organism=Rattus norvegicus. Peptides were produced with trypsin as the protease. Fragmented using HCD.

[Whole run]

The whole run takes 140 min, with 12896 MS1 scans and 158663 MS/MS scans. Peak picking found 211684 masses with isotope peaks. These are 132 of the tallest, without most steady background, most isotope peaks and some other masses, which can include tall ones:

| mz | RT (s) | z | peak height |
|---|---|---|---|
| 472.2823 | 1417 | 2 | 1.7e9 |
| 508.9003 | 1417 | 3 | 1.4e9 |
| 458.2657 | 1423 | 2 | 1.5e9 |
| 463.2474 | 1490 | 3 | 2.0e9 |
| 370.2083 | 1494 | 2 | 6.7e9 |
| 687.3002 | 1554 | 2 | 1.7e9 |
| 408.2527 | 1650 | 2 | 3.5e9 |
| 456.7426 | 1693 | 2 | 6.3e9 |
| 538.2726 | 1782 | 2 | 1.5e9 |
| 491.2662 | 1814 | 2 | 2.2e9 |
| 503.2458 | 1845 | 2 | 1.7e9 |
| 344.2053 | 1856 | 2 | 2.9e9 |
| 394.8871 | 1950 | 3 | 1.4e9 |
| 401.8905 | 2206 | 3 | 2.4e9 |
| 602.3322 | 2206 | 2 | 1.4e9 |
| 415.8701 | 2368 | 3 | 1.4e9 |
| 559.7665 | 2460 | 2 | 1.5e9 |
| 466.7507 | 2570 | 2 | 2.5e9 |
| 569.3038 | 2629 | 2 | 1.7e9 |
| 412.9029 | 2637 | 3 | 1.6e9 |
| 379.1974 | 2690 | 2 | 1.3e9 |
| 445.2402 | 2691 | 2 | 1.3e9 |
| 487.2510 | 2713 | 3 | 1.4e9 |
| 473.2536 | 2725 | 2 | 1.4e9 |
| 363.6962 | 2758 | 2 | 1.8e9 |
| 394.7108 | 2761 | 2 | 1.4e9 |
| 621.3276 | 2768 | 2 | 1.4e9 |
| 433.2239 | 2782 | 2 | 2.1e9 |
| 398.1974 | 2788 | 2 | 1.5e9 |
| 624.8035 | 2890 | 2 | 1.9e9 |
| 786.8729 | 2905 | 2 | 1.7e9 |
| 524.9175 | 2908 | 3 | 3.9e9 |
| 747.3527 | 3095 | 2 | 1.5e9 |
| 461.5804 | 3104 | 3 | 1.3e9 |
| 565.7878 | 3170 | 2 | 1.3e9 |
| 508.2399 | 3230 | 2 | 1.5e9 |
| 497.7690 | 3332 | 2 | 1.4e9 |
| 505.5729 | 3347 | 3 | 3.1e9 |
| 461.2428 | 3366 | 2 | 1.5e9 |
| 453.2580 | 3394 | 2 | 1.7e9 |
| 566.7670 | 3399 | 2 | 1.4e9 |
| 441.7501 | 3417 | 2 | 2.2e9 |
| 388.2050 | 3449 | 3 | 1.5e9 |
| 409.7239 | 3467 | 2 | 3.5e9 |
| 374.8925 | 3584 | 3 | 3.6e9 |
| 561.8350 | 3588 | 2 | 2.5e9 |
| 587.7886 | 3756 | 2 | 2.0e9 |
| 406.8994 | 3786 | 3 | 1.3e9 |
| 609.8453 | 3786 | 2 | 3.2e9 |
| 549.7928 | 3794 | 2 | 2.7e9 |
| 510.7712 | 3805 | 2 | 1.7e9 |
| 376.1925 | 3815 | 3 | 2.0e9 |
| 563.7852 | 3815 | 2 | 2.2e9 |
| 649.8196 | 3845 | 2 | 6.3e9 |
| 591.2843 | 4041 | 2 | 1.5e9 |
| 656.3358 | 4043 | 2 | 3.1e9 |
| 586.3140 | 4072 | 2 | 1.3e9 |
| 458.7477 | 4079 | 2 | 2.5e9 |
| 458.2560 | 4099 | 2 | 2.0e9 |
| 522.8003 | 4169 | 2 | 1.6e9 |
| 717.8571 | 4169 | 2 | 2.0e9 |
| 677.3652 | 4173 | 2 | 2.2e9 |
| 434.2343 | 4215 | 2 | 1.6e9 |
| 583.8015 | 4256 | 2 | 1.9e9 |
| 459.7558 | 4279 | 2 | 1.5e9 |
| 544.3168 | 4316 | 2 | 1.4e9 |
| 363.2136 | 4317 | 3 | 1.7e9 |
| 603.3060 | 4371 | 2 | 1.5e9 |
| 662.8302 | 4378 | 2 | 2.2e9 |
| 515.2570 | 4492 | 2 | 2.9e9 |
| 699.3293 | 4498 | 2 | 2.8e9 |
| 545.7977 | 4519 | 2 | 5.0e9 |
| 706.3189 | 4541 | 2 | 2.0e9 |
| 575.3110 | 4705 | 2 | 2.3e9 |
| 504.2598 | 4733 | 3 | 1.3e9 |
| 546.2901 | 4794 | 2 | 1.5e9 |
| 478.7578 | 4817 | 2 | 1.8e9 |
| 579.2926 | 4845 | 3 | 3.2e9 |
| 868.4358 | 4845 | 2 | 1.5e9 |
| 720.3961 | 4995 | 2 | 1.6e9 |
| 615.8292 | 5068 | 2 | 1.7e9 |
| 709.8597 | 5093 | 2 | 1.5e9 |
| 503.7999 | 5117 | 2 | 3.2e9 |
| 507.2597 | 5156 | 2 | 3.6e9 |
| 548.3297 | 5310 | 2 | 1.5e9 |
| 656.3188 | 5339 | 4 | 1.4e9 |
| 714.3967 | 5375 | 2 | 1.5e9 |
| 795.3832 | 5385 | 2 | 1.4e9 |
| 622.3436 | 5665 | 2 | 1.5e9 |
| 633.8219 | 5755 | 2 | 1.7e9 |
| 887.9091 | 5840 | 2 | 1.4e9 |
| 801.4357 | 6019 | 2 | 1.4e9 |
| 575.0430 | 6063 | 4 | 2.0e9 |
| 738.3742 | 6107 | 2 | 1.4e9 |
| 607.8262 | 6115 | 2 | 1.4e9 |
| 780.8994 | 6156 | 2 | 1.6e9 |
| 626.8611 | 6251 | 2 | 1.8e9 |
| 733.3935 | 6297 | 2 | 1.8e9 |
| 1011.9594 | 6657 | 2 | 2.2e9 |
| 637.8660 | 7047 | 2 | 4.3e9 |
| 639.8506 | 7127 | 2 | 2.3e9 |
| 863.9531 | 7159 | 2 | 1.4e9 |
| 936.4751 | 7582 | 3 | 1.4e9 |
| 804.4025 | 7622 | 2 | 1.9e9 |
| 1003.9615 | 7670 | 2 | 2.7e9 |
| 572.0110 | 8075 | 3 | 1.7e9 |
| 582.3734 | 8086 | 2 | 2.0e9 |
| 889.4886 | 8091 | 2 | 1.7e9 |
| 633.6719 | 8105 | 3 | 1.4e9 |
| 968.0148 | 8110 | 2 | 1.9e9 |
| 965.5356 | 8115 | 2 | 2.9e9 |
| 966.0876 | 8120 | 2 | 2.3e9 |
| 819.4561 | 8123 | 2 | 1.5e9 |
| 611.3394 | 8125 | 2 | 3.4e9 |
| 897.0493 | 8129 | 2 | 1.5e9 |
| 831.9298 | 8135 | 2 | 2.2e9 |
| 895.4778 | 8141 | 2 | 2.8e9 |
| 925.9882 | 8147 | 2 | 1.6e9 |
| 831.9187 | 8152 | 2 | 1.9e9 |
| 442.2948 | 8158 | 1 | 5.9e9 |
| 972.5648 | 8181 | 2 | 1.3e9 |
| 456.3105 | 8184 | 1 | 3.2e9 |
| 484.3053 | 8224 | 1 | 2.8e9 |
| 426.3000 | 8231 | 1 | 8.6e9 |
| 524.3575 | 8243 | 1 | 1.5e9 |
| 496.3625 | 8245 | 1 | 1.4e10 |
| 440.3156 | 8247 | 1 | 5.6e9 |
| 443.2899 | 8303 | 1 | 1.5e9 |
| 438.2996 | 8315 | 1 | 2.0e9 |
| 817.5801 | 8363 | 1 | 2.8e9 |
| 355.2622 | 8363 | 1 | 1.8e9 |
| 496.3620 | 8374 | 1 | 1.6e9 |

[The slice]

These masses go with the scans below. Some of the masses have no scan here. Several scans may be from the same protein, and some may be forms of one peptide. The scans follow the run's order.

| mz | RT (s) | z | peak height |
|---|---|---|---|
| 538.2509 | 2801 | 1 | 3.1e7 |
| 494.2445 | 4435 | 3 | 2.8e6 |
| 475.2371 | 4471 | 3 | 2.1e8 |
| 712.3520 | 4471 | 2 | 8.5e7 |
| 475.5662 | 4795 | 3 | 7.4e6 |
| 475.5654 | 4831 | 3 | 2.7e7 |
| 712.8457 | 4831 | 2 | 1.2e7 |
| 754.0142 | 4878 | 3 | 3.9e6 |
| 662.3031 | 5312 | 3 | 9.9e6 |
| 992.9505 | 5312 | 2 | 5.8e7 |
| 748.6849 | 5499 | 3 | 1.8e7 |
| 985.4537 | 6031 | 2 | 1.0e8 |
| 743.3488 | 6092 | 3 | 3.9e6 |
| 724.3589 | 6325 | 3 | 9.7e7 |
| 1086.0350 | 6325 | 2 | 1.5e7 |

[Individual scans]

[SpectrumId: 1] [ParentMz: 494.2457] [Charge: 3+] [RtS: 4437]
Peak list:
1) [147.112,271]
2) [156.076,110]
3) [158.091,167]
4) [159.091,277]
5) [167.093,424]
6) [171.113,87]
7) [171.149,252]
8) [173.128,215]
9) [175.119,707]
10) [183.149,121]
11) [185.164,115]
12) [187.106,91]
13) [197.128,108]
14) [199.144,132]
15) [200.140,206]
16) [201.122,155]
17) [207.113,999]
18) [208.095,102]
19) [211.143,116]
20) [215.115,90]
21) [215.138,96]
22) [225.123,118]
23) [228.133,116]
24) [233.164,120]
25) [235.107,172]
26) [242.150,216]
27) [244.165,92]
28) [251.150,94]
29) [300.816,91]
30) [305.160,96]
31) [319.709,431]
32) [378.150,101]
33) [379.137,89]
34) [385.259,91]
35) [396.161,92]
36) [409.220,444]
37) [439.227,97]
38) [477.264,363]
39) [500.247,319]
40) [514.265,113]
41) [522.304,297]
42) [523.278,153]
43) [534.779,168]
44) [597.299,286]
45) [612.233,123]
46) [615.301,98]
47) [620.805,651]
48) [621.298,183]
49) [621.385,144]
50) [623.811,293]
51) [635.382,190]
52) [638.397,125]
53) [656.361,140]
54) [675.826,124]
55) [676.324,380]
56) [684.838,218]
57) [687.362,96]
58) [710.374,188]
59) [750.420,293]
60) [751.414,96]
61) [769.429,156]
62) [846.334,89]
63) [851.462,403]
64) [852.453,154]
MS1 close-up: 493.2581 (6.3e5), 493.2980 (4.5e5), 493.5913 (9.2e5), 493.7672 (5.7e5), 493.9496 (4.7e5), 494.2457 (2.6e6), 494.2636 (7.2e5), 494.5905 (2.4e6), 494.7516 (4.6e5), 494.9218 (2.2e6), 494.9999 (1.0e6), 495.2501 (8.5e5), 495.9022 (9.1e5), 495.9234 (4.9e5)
Fragment annotation: {"a2": 207.113, "y1": 175.119, "y3": 409.220, "y7": 851.462, "y4": 522.304, "y10++": 623.811, "y6": 750.420, "y5": 635.382, "b2": 235.107, "y1-NH3": 158.091, "y8++": 523.278, "y8-H2O++": 514.265, "int SNH[Carbamidomethyl]-H2O": 378.150, "y10-NH3++": 615.301, "y2-NH3": 305.160, "int SNH[Carbamidomethyl]": 396.161, "b7": 846.334}
Leading candidate: AYSNH[Carbamidomethyl]TDIISFR (prob. 0.90)
Protein: Alanine--glyoxylate aminotransferase 2, mitochondrial (Agxt2, Q64565)

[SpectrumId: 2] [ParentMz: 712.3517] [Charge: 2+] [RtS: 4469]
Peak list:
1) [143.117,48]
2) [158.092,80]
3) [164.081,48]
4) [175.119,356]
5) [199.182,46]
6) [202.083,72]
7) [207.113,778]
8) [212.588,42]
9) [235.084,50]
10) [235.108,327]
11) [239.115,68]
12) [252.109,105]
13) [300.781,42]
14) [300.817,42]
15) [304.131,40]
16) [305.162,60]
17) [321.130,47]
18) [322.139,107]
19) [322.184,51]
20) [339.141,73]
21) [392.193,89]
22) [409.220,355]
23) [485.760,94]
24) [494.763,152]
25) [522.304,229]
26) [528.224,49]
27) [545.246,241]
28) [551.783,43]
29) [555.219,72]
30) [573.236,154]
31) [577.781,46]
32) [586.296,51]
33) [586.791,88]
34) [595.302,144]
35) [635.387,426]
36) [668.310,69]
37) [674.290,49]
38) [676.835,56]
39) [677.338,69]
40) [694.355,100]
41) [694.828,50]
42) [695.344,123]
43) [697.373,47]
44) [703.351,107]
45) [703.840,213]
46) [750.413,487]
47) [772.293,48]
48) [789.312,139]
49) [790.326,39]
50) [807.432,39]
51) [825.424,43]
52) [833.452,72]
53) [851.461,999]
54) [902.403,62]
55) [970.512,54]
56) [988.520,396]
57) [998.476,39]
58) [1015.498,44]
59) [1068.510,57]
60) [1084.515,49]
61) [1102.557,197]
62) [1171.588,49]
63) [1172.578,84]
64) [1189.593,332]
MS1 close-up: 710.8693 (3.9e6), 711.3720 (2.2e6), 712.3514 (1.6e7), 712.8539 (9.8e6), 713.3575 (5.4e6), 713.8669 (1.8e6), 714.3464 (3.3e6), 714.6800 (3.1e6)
Relative to scan 1, this peptide measures about 57.03 Da lighter. Shared peaks include scan 1's b2, y1, y3, y4, y5, y6 and y7. Moved by the same mass, divided by the ion's charge: scan 1's b7 to 789.312, y8++ to 494.763, y10++ to 595.302.
Fragment annotation: {"y7": 851.461, "a2": 207.113, "y6": 750.413, "y5": 635.387, "y8": 988.520, "y1": 175.119, "y3": 409.220, "y10": 1189.593, "b2": 235.108, "a5": 545.246, "y4": 522.304, "precursor-NH3++": 703.840, "y9": 1102.557, "b5": 573.236, "y8++": 494.763, "y10++": 595.302, "b7": 789.312, "b3": 322.139, "precursor-H2O++": 703.351, "int NH": 252.109, "y8-H2O++": 485.760, "y3-NH3": 392.193, "y10-NH3++": 586.791, "y10-NH3": 1172.578, "y1-NH3": 158.092, "int SNH": 339.141, "y7-H2O": 833.452, "int SN": 202.083, "y11++ iso1": 677.338, "y11-NH3++": 668.310, "int HT": 239.115, "b8": 902.403, "y2-NH3": 305.162, "y11++": 676.835, "y8-H2O": 970.512, "y2": 322.184, "y10-H2O++": 586.296, "b6": 674.290, "b10-H2O": 1084.515, "y10-H2O": 1171.588, "b7-NH3": 772.293, "int SNH-H2O": 321.130, "y9++": 551.783, "b3-H2O": 304.131}
Leading candidate: AYSNHTDIISFR (prob. 0.99)
Protein: Alanine--glyoxylate aminotransferase 2, mitochondrial (Agxt2, Q64565)

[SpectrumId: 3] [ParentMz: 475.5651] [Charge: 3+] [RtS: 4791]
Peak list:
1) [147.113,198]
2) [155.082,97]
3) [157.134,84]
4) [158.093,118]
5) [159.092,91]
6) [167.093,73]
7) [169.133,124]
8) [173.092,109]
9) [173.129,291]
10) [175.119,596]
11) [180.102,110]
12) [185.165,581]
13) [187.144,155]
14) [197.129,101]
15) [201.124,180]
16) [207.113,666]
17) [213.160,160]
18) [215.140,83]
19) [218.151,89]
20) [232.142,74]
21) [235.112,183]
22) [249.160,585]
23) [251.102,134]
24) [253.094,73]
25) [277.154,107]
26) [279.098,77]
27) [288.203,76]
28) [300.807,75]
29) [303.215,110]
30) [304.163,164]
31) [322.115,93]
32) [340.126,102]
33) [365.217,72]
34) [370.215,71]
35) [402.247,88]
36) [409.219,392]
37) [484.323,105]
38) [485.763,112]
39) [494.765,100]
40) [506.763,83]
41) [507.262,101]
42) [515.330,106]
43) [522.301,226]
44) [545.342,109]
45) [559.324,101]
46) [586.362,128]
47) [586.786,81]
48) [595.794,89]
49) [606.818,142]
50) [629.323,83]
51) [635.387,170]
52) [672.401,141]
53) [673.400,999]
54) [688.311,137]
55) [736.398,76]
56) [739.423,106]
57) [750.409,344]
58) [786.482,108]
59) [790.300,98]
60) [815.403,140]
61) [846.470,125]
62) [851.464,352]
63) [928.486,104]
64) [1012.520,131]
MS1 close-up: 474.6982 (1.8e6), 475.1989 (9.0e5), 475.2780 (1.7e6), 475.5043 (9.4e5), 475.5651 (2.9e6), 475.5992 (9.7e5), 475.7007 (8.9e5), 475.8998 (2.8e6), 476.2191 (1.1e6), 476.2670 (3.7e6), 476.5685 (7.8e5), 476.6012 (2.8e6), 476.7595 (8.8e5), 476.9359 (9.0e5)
Relative to scan 2, the neutral mass is about 0.98 Da heavier. Shared peaks include that scan's y1, y3, y4, y5, y6, y7 and y8++. Moved by the same mass, divided by the ion's charge: that scan's b7 to 790.300, y10++ to 595.794.
Fragment annotation: {"a2": 207.113, "y1": 175.119, "y3": 409.219, "y7": 851.464, "y6": 750.409, "y4": 522.301, "y5": 635.387, "y1-NH3": 158.093, "y8-H2O++": 485.763, "int SN[Deamidated]H": 340.126, "y8++": 494.765, "b7": 790.300, "int SN[Deamidated]H-H2O": 322.115, "y10++": 595.794, "y10-H2O++": 586.786}
Leading candidate: AYSN[Deamidated]HTDIISFR (prob. 0.95)
Protein: Alanine--glyoxylate aminotransferase 2, mitochondrial (Agxt2, Q64565)

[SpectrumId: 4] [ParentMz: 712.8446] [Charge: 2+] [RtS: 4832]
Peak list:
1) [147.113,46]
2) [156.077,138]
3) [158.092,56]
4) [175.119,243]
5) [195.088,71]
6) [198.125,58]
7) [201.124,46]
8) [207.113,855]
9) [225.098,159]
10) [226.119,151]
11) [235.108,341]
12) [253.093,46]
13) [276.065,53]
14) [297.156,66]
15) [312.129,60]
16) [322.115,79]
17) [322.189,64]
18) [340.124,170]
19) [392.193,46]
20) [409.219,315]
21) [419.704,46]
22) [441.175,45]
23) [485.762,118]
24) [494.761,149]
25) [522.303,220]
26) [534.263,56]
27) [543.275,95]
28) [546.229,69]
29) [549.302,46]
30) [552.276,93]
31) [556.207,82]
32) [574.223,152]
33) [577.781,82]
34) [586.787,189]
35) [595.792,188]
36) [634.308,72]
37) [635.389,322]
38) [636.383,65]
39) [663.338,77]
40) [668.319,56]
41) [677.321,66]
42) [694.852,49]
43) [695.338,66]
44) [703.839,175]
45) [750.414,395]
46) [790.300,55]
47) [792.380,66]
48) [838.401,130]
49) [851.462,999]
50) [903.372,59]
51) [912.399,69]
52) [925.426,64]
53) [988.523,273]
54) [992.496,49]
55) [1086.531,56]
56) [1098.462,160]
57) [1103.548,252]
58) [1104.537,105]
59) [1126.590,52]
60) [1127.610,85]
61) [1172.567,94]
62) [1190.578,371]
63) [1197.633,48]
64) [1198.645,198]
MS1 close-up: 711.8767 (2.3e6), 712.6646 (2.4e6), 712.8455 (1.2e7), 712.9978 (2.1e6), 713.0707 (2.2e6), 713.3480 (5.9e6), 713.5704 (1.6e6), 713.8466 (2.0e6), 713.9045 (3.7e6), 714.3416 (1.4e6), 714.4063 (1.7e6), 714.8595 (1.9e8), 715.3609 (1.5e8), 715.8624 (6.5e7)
The same neutral mass as scan 3, in a different charge state. Shared peaks include scan 3's y1, y3, y4, y5, y6, y7, y8++ and y10++.
Fragment annotation: {"y7": 851.462, "a2": 207.113, "y6": 750.414, "y10": 1190.578, "b2": 235.108, "y5": 635.389, "y3": 409.219, "y8": 988.523, "y9": 1103.548, "y1": 175.119, "y4": 522.303, "y10-H2O++": 586.787, "y10++": 595.792, "precursor-H2O++": 703.839, "int SN[Deamidated]H": 340.124, "int N[Deamidated]H-CO": 225.098, "b5": 574.223, "y8++": 494.761, "y8-H2O++": 485.762, "y9-H2O++": 543.275, "y10-H2O": 1172.567, "y9++": 552.276, "int SN[Deamidated]H-H2O": 322.115, "a5": 546.229, "y11++": 677.321, "y2": 322.189, "y1-NH3": 158.092, "y9-NH3": 1086.531, "y11-H2O++": 668.319, "b7": 790.300, "y3-NH3": 392.193, "int N[Deamidated]H": 253.093, "int IS": 201.124, "int SN[Deamidated]HT": 441.175}
Leading candidate: AYSN[Deamidated]HTDIISFR (prob. 0.99)
Protein: Alanine--glyoxylate aminotransferase 2, mitochondrial (Agxt2, Q64565)

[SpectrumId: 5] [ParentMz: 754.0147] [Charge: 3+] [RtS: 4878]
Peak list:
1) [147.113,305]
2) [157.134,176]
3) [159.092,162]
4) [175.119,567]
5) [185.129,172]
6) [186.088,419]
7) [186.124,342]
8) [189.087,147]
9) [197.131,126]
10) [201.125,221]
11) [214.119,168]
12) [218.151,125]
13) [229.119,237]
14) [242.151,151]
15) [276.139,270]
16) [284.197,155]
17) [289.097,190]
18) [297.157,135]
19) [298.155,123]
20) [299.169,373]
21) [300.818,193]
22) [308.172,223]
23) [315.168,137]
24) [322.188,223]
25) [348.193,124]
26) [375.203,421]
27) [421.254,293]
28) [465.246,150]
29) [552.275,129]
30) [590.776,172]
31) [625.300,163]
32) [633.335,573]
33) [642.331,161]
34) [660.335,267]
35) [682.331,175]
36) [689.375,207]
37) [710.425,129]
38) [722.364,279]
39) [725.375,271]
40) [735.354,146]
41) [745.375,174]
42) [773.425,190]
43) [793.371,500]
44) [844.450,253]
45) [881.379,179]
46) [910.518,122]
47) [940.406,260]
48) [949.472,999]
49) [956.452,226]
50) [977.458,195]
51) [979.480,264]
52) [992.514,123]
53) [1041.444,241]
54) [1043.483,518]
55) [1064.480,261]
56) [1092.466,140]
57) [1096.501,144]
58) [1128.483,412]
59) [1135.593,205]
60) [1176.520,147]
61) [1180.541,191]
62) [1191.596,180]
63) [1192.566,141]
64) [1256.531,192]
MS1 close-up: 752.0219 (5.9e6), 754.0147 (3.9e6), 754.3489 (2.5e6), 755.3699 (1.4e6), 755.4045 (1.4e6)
Fragment annotation: {"y5": 633.335, "y1": 175.119, "y6": 793.371, "b3": 375.203, "y9": 1128.483, "y3": 421.254, "b2": 276.139, "b6": 660.335, "y9-CH4SO": 1064.480, "y7": 940.406, "b8": 844.450, "y8": 1041.444, "y2": 322.188, "y5-H2O++": 308.172, "y10": 1256.531, "b7": 773.425, "b6-H2O": 642.331}
Leading candidate: M[Oxidation]KVPSTIAC[Carbamidomethyl]QSTM[Oxidation]C[Carbamidomethyl]PDVFR (prob. 0.99)
Protein: Alanine--glyoxylate aminotransferase 2, mitochondrial (Agxt2, Q64565)

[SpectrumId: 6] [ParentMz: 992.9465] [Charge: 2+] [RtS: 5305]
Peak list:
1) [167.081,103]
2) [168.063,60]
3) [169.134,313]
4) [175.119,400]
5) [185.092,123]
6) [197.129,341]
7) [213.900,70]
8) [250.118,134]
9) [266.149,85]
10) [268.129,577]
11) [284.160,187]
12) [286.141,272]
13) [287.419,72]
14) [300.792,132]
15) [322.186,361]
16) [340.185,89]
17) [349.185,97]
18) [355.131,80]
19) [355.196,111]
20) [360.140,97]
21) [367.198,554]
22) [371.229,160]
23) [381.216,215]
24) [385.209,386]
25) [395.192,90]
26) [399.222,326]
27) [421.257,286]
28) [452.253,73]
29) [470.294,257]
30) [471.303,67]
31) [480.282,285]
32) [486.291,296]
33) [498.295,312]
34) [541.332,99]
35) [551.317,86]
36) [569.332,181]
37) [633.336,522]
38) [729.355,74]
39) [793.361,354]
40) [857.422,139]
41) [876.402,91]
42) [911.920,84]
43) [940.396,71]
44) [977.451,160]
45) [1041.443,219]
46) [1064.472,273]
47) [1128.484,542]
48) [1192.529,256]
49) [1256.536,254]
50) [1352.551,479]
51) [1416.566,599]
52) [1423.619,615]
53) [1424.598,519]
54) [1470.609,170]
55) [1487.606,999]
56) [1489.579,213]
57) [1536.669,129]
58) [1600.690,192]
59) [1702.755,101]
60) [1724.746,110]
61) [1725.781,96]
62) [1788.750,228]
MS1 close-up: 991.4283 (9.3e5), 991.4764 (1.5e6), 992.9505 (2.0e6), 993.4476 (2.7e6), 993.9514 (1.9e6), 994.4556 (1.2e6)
Compared with scan 5, this peptide measures about 275.14 Da lighter. The peaks in common include scan 5's y2, y3, y5, y6, y7, y8, y9 and y10.
Fragment annotation: {"y12": 1487.606, "y11": 1416.566, "int PST-H2O": 268.129, "b4-H2O": 367.198, "y9": 1128.484, "y5": 633.336, "b12": 1352.551, "y1": 175.119, "b4": 385.209, "y2": 322.186, "y6": 793.361, "b2": 197.129, "int PSTI": 399.222, "a2": 169.134, "b5": 498.295, "y3": 421.257, "b5-H2O": 480.282, "int PST": 286.141, "a5": 470.294, "b11": 1192.529, "y10": 1256.536, "y15": 1788.750, "y8": 1041.443, "y13": 1600.690, "b3": 284.160, "b6": 569.332, "y8-CH4SO": 977.451, "b8": 857.422, "int PS": 185.092, "int PS-H2O": 167.081, "a6": 541.332, "y7-CH4SO": 876.402, "b6-H2O": 551.317, "b3-H2O": 266.149, "b7": 729.355, "y7": 940.396}
Leading candidate: VPSTIAC[Carbamidomethyl]QSTM[Oxidation]C[Carbamidomethyl]PDVFR (prob. 0.99)
Protein: Alanine--glyoxylate aminotransferase 2, mitochondrial (Agxt2, Q64565)

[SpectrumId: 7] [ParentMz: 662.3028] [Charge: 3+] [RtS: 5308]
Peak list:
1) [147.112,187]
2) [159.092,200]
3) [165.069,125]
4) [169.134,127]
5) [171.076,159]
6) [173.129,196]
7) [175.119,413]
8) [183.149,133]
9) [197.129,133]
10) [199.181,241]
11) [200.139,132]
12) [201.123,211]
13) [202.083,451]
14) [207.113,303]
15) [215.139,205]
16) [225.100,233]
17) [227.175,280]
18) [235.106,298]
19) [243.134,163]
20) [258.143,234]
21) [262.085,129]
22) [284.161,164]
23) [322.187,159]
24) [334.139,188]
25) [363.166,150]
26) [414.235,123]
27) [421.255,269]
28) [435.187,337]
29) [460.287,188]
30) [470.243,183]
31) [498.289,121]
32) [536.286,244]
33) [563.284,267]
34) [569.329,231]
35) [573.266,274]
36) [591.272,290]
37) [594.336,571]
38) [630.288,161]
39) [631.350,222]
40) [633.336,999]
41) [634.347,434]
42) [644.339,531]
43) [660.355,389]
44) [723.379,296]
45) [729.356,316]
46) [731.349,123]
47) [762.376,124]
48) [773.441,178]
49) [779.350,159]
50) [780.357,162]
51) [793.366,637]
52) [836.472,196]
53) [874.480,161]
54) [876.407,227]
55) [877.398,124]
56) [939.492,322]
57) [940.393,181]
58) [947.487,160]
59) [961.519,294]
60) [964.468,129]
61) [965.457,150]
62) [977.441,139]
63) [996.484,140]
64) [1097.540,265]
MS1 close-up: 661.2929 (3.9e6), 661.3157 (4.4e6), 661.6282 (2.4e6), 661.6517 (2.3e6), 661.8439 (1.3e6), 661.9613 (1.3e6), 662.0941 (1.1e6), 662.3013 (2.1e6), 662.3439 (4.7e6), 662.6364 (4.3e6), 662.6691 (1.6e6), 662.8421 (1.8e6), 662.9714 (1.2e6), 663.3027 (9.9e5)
Same neutral mass as scan 6, in a different charge state and at about the same time. Recurring here: scan 6's b6, b7, y1, y2, y3, y5, y6 and y7.
Fragment annotation: {"y5": 633.336, "y6": 793.366, "y1": 175.119, "b7": 729.356, "y3": 421.255, "y4": 536.286, "b6": 569.329, "y7-CH4SO": 876.407, "y7": 940.393, "b3": 284.161, "int PSTIAC[Carbamidomethyl]": 630.288, "y2": 322.187, "b2": 197.129, "a2": 169.134, "b5": 498.289}
Leading candidate: VPSTIAC[Carbamidomethyl]QSTM[Oxidation]C[Carbamidomethyl]PDVFR (prob. 0.99)
Protein: Alanine--glyoxylate aminotransferase 2, mitochondrial (Agxt2, Q64565)

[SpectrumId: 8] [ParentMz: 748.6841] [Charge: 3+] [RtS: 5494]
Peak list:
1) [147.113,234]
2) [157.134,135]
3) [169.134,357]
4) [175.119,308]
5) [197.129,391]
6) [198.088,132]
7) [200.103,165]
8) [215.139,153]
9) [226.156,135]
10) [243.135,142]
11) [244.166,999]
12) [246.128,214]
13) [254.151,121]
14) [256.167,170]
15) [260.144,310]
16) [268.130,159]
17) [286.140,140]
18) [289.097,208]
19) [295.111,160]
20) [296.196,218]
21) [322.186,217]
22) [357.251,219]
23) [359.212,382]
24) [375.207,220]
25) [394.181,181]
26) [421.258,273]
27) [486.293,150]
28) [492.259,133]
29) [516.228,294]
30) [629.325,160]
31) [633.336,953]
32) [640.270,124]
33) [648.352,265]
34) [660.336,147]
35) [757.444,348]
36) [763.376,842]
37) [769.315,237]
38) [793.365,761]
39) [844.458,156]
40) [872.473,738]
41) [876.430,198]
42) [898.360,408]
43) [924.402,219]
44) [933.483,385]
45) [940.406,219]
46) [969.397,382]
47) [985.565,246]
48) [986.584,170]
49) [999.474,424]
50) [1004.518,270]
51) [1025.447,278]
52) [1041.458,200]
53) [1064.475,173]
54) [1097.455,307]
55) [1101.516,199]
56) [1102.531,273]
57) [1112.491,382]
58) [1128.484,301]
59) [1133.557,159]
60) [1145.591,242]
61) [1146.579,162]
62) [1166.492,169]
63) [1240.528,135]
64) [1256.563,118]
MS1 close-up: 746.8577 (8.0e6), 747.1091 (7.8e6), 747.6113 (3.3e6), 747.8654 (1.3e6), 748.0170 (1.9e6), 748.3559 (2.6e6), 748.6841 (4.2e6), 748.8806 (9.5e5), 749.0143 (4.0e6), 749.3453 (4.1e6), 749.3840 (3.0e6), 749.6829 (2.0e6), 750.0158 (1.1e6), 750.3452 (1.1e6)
Relative to scan 5, this peptide measures about 15.99 Da lighter. The peaks in common include scan 5's b3, b6, b8, y1, y2, y3, y5 and y6. Moved by the same mass: scan 5's y7 to 924.402, y8 to 1025.447, y9 to 1112.491, y10 to 1240.528.
Fragment annotation: {"y5": 633.336, "y6": 793.365, "y9": 1112.491, "y1": 175.119, "y8": 1025.447, "y3": 421.258, "b3": 375.207, "y7": 924.402, "y2": 322.186, "int PST-H2O": 268.130, "b8": 844.458, "b6": 660.336, "int PST": 286.140, "y10": 1240.528}
Leading candidate: M[Oxidation]KVPSTIAC[Carbamidomethyl]QSTMC[Carbamidomethyl]PDVFR (prob. 0.99)
Protein: Alanine--glyoxylate aminotransferase 2, mitochondrial (Agxt2, Q64565)

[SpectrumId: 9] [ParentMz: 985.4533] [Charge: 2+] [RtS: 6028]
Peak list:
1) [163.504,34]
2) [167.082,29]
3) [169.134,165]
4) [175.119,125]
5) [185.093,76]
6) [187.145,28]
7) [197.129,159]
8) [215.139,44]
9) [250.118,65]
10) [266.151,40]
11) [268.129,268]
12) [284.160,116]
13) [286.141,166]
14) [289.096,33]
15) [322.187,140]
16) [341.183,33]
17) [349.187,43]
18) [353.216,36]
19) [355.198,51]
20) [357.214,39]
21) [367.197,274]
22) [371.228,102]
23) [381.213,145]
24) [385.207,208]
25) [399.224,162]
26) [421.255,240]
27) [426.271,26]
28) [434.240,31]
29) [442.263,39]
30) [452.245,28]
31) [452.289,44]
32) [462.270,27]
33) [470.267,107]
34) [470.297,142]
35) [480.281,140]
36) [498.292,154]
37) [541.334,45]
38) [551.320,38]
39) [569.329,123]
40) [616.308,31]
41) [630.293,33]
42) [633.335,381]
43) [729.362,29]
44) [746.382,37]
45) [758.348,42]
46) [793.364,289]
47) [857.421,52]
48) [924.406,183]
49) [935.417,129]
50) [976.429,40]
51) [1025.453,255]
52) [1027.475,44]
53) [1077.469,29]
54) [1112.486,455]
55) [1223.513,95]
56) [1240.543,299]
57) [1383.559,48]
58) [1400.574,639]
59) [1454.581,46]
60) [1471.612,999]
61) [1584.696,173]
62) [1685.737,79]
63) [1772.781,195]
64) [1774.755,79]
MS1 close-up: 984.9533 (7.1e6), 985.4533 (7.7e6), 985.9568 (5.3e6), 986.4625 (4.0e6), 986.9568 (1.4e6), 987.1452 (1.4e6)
Fragment annotation: {"y12": 1471.612, "y11": 1400.574, "y9": 1112.486, "y5": 633.335, "y10": 1240.543, "y6": 793.364, "b4-H2O": 367.197, "int PST-H2O": 268.129, "y8": 1025.453, "y3": 421.255, "b4": 385.207, "y15": 1772.781, "y7": 924.406, "y13": 1584.696, "int PST": 286.141, "a2": 169.134, "int PSTI": 399.224, "b2": 197.129, "b5": 498.292, "a5": 470.297, "y2": 322.187, "b5-H2O": 480.281, "y16++": 935.417, "y1": 175.119, "b6": 569.329, "b3": 284.160, "y10-NH3": 1223.513, "y14": 1685.737, "int PS": 185.093, "b8": 857.421, "y11-NH3": 1383.559, "y12-NH3": 1454.581, "a6": 541.334, "int TI": 215.139, "b3-H2O": 266.151, "precursor-NH3++": 976.429, "a4": 357.214, "b6-H2O": 551.320, "int C[Carbamidomethyl]Q": 289.096, "int PSTIAC[Carbamidomethyl]": 630.293, "y5-NH3": 616.308, "int PS-H2O": 167.082, "b7": 729.362, "int TI-CO": 187.145}
Leading candidate: VPSTIAC[Carbamidomethyl]QSTMC[Carbamidomethyl]PDVFR selected as M+1 (prob. 0.99)
Protein: Alanine--glyoxylate aminotransferase 2, mitochondrial (Agxt2, Q64565)

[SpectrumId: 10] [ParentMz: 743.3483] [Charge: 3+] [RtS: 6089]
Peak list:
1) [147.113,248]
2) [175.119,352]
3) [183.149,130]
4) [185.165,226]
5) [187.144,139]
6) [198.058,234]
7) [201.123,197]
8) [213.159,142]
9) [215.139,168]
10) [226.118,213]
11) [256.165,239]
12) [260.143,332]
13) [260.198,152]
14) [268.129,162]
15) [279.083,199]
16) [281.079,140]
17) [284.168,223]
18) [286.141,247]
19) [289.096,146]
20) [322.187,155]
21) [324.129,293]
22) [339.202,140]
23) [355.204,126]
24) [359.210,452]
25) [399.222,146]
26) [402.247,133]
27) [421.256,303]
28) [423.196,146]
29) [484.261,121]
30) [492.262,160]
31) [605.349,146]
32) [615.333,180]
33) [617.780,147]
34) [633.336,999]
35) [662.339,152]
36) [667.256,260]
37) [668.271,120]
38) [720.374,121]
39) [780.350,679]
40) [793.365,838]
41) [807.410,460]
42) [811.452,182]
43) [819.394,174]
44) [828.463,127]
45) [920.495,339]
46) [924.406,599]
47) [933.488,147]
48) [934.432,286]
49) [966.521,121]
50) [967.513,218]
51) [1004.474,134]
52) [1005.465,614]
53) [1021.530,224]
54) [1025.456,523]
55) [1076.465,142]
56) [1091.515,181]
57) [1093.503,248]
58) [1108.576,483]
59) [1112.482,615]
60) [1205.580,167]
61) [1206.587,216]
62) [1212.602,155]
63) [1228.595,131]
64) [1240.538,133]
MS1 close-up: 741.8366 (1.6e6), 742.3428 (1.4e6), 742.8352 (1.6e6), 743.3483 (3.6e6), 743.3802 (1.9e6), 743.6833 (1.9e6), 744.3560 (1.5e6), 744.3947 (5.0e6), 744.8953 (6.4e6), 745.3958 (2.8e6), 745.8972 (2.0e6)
Compared with scan 8, the neutral mass is about 16.01 Da lighter. Shared peaks include scan 8's y2, y3, y5, y6, y7, y8, y9 and y10. Shifted by that mass: scan 8's b8 to 828.463.
Fragment annotation: {"y5": 633.336, "y6": 793.365, "y9": 1112.482, "y7": 924.406, "y8": 1025.456, "b3": 359.210, "y1": 175.119, "b2": 260.143, "y3": 421.256, "int PST": 286.141, "int PST-H2O": 268.129, "y2": 322.187, "int PSTI": 399.222, "y10": 1240.538, "b8": 828.463}
Leading candidate: MKVPSTIAC[Carbamidomethyl]QSTMC[Carbamidomethyl]PDVFR (prob. 0.99)
Protein: Alanine--glyoxylate aminotransferase 2, mitochondrial (Agxt2, Q64565)

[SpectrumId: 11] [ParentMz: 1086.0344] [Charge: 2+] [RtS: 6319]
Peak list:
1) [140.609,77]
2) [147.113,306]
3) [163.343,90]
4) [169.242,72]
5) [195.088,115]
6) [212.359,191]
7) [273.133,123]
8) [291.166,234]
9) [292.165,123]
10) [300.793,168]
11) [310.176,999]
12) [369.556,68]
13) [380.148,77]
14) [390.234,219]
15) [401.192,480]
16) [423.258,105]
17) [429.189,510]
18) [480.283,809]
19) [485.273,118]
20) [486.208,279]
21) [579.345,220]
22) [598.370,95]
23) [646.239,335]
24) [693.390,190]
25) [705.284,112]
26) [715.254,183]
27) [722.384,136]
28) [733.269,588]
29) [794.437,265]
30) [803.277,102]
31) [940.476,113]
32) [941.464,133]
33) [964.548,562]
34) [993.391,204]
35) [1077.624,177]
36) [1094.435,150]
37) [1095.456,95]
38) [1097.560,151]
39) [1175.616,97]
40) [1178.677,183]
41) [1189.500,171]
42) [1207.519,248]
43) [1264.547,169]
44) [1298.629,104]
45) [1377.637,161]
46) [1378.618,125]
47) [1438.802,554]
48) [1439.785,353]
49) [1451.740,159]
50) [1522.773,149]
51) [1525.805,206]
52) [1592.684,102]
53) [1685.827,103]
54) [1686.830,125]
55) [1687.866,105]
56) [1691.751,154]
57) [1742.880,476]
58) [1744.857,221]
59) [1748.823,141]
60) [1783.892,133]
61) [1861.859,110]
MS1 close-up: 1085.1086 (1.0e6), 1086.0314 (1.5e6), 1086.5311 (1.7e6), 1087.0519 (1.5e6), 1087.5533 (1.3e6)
Fragment annotation: {"y2": 310.176, "y4": 480.283, "b7": 733.269, "y9": 964.548, "y13": 1438.802, "b4": 429.189, "a4": 401.192, "y16": 1742.880, "b6": 646.239, "y1": 147.113, "b5": 486.208, "y7": 794.437, "b11": 1207.519, "y5": 579.345, "y14": 1525.805, "b9": 993.391, "y6": 693.390, "y11": 1178.677, "b7-H2O": 715.254, "y10": 1077.624, "b11-H2O": 1189.500, "b12": 1264.547, "b13": 1377.637, "b16": 1691.751, "b10": 1094.435, "b17": 1748.823, "y15 iso1": 1686.830, "y2-H2O": 292.165, "int HG": 195.088, "y17++": 940.476, "b18": 1861.859, "y3": 423.258, "y15": 1685.827}
Leading candidate: GAYHGC[Carbamidomethyl]SPYTLGLTNVGIYK (prob. 0.99)
Protein: Alanine--glyoxylate aminotransferase 2, mitochondrial (Agxt2, Q64565)

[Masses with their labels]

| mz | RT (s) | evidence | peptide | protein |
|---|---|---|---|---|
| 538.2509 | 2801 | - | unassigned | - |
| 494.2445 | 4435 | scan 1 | AYSNH[Carbamidomethyl]TDIISFR | Agxt2 |
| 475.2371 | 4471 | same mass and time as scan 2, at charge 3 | AYSNHTDIISFR | Agxt2 |
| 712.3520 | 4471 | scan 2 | AYSNHTDIISFR | Agxt2 |
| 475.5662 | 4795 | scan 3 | AYSN[Deamidated]HTDIISFR | Agxt2 |
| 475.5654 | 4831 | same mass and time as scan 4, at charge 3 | AYSN[Deamidated]HTDIISFR | Agxt2 |
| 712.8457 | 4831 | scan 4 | AYSN[Deamidated]HTDIISFR | Agxt2 |
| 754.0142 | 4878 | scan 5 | M[Oxidation]KVPSTIAC[Carbamidomethyl]QSTM[Oxidation]C[Carbamidomethyl]PDVFR | Agxt2 |
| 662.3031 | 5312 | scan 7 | VPSTIAC[Carbamidomethyl]QSTM[Oxidation]C[Carbamidomethyl]PDVFR | Agxt2 |
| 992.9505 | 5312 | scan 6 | VPSTIAC[Carbamidomethyl]QSTM[Oxidation]C[Carbamidomethyl]PDVFR | Agxt2 |
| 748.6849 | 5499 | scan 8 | M[Oxidation]KVPSTIAC[Carbamidomethyl]QSTMC[Carbamidomethyl]PDVFR | Agxt2 |
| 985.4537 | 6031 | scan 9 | VPSTIAC[Carbamidomethyl]QSTMC[Carbamidomethyl]PDVFR selected as M+1 | Agxt2 |
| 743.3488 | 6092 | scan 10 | MKVPSTIAC[Carbamidomethyl]QSTMC[Carbamidomethyl]PDVFR | Agxt2 |
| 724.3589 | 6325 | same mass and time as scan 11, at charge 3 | GAYHGC[Carbamidomethyl]SPYTLGLTNVGIYK | Agxt2 |
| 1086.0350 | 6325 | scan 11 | GAYHGC[Carbamidomethyl]SPYTLGLTNVGIYK | Agxt2 |

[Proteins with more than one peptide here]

- Scans 1, 2, 3, 4, 5, 6, 7, 8, 9, 10 and 11: 4 peptides of Alanine--glyoxylate aminotransferase 2, mitochondrial (Agxt2, Q64565). These scans cover residues 181-231 of its 512 residues.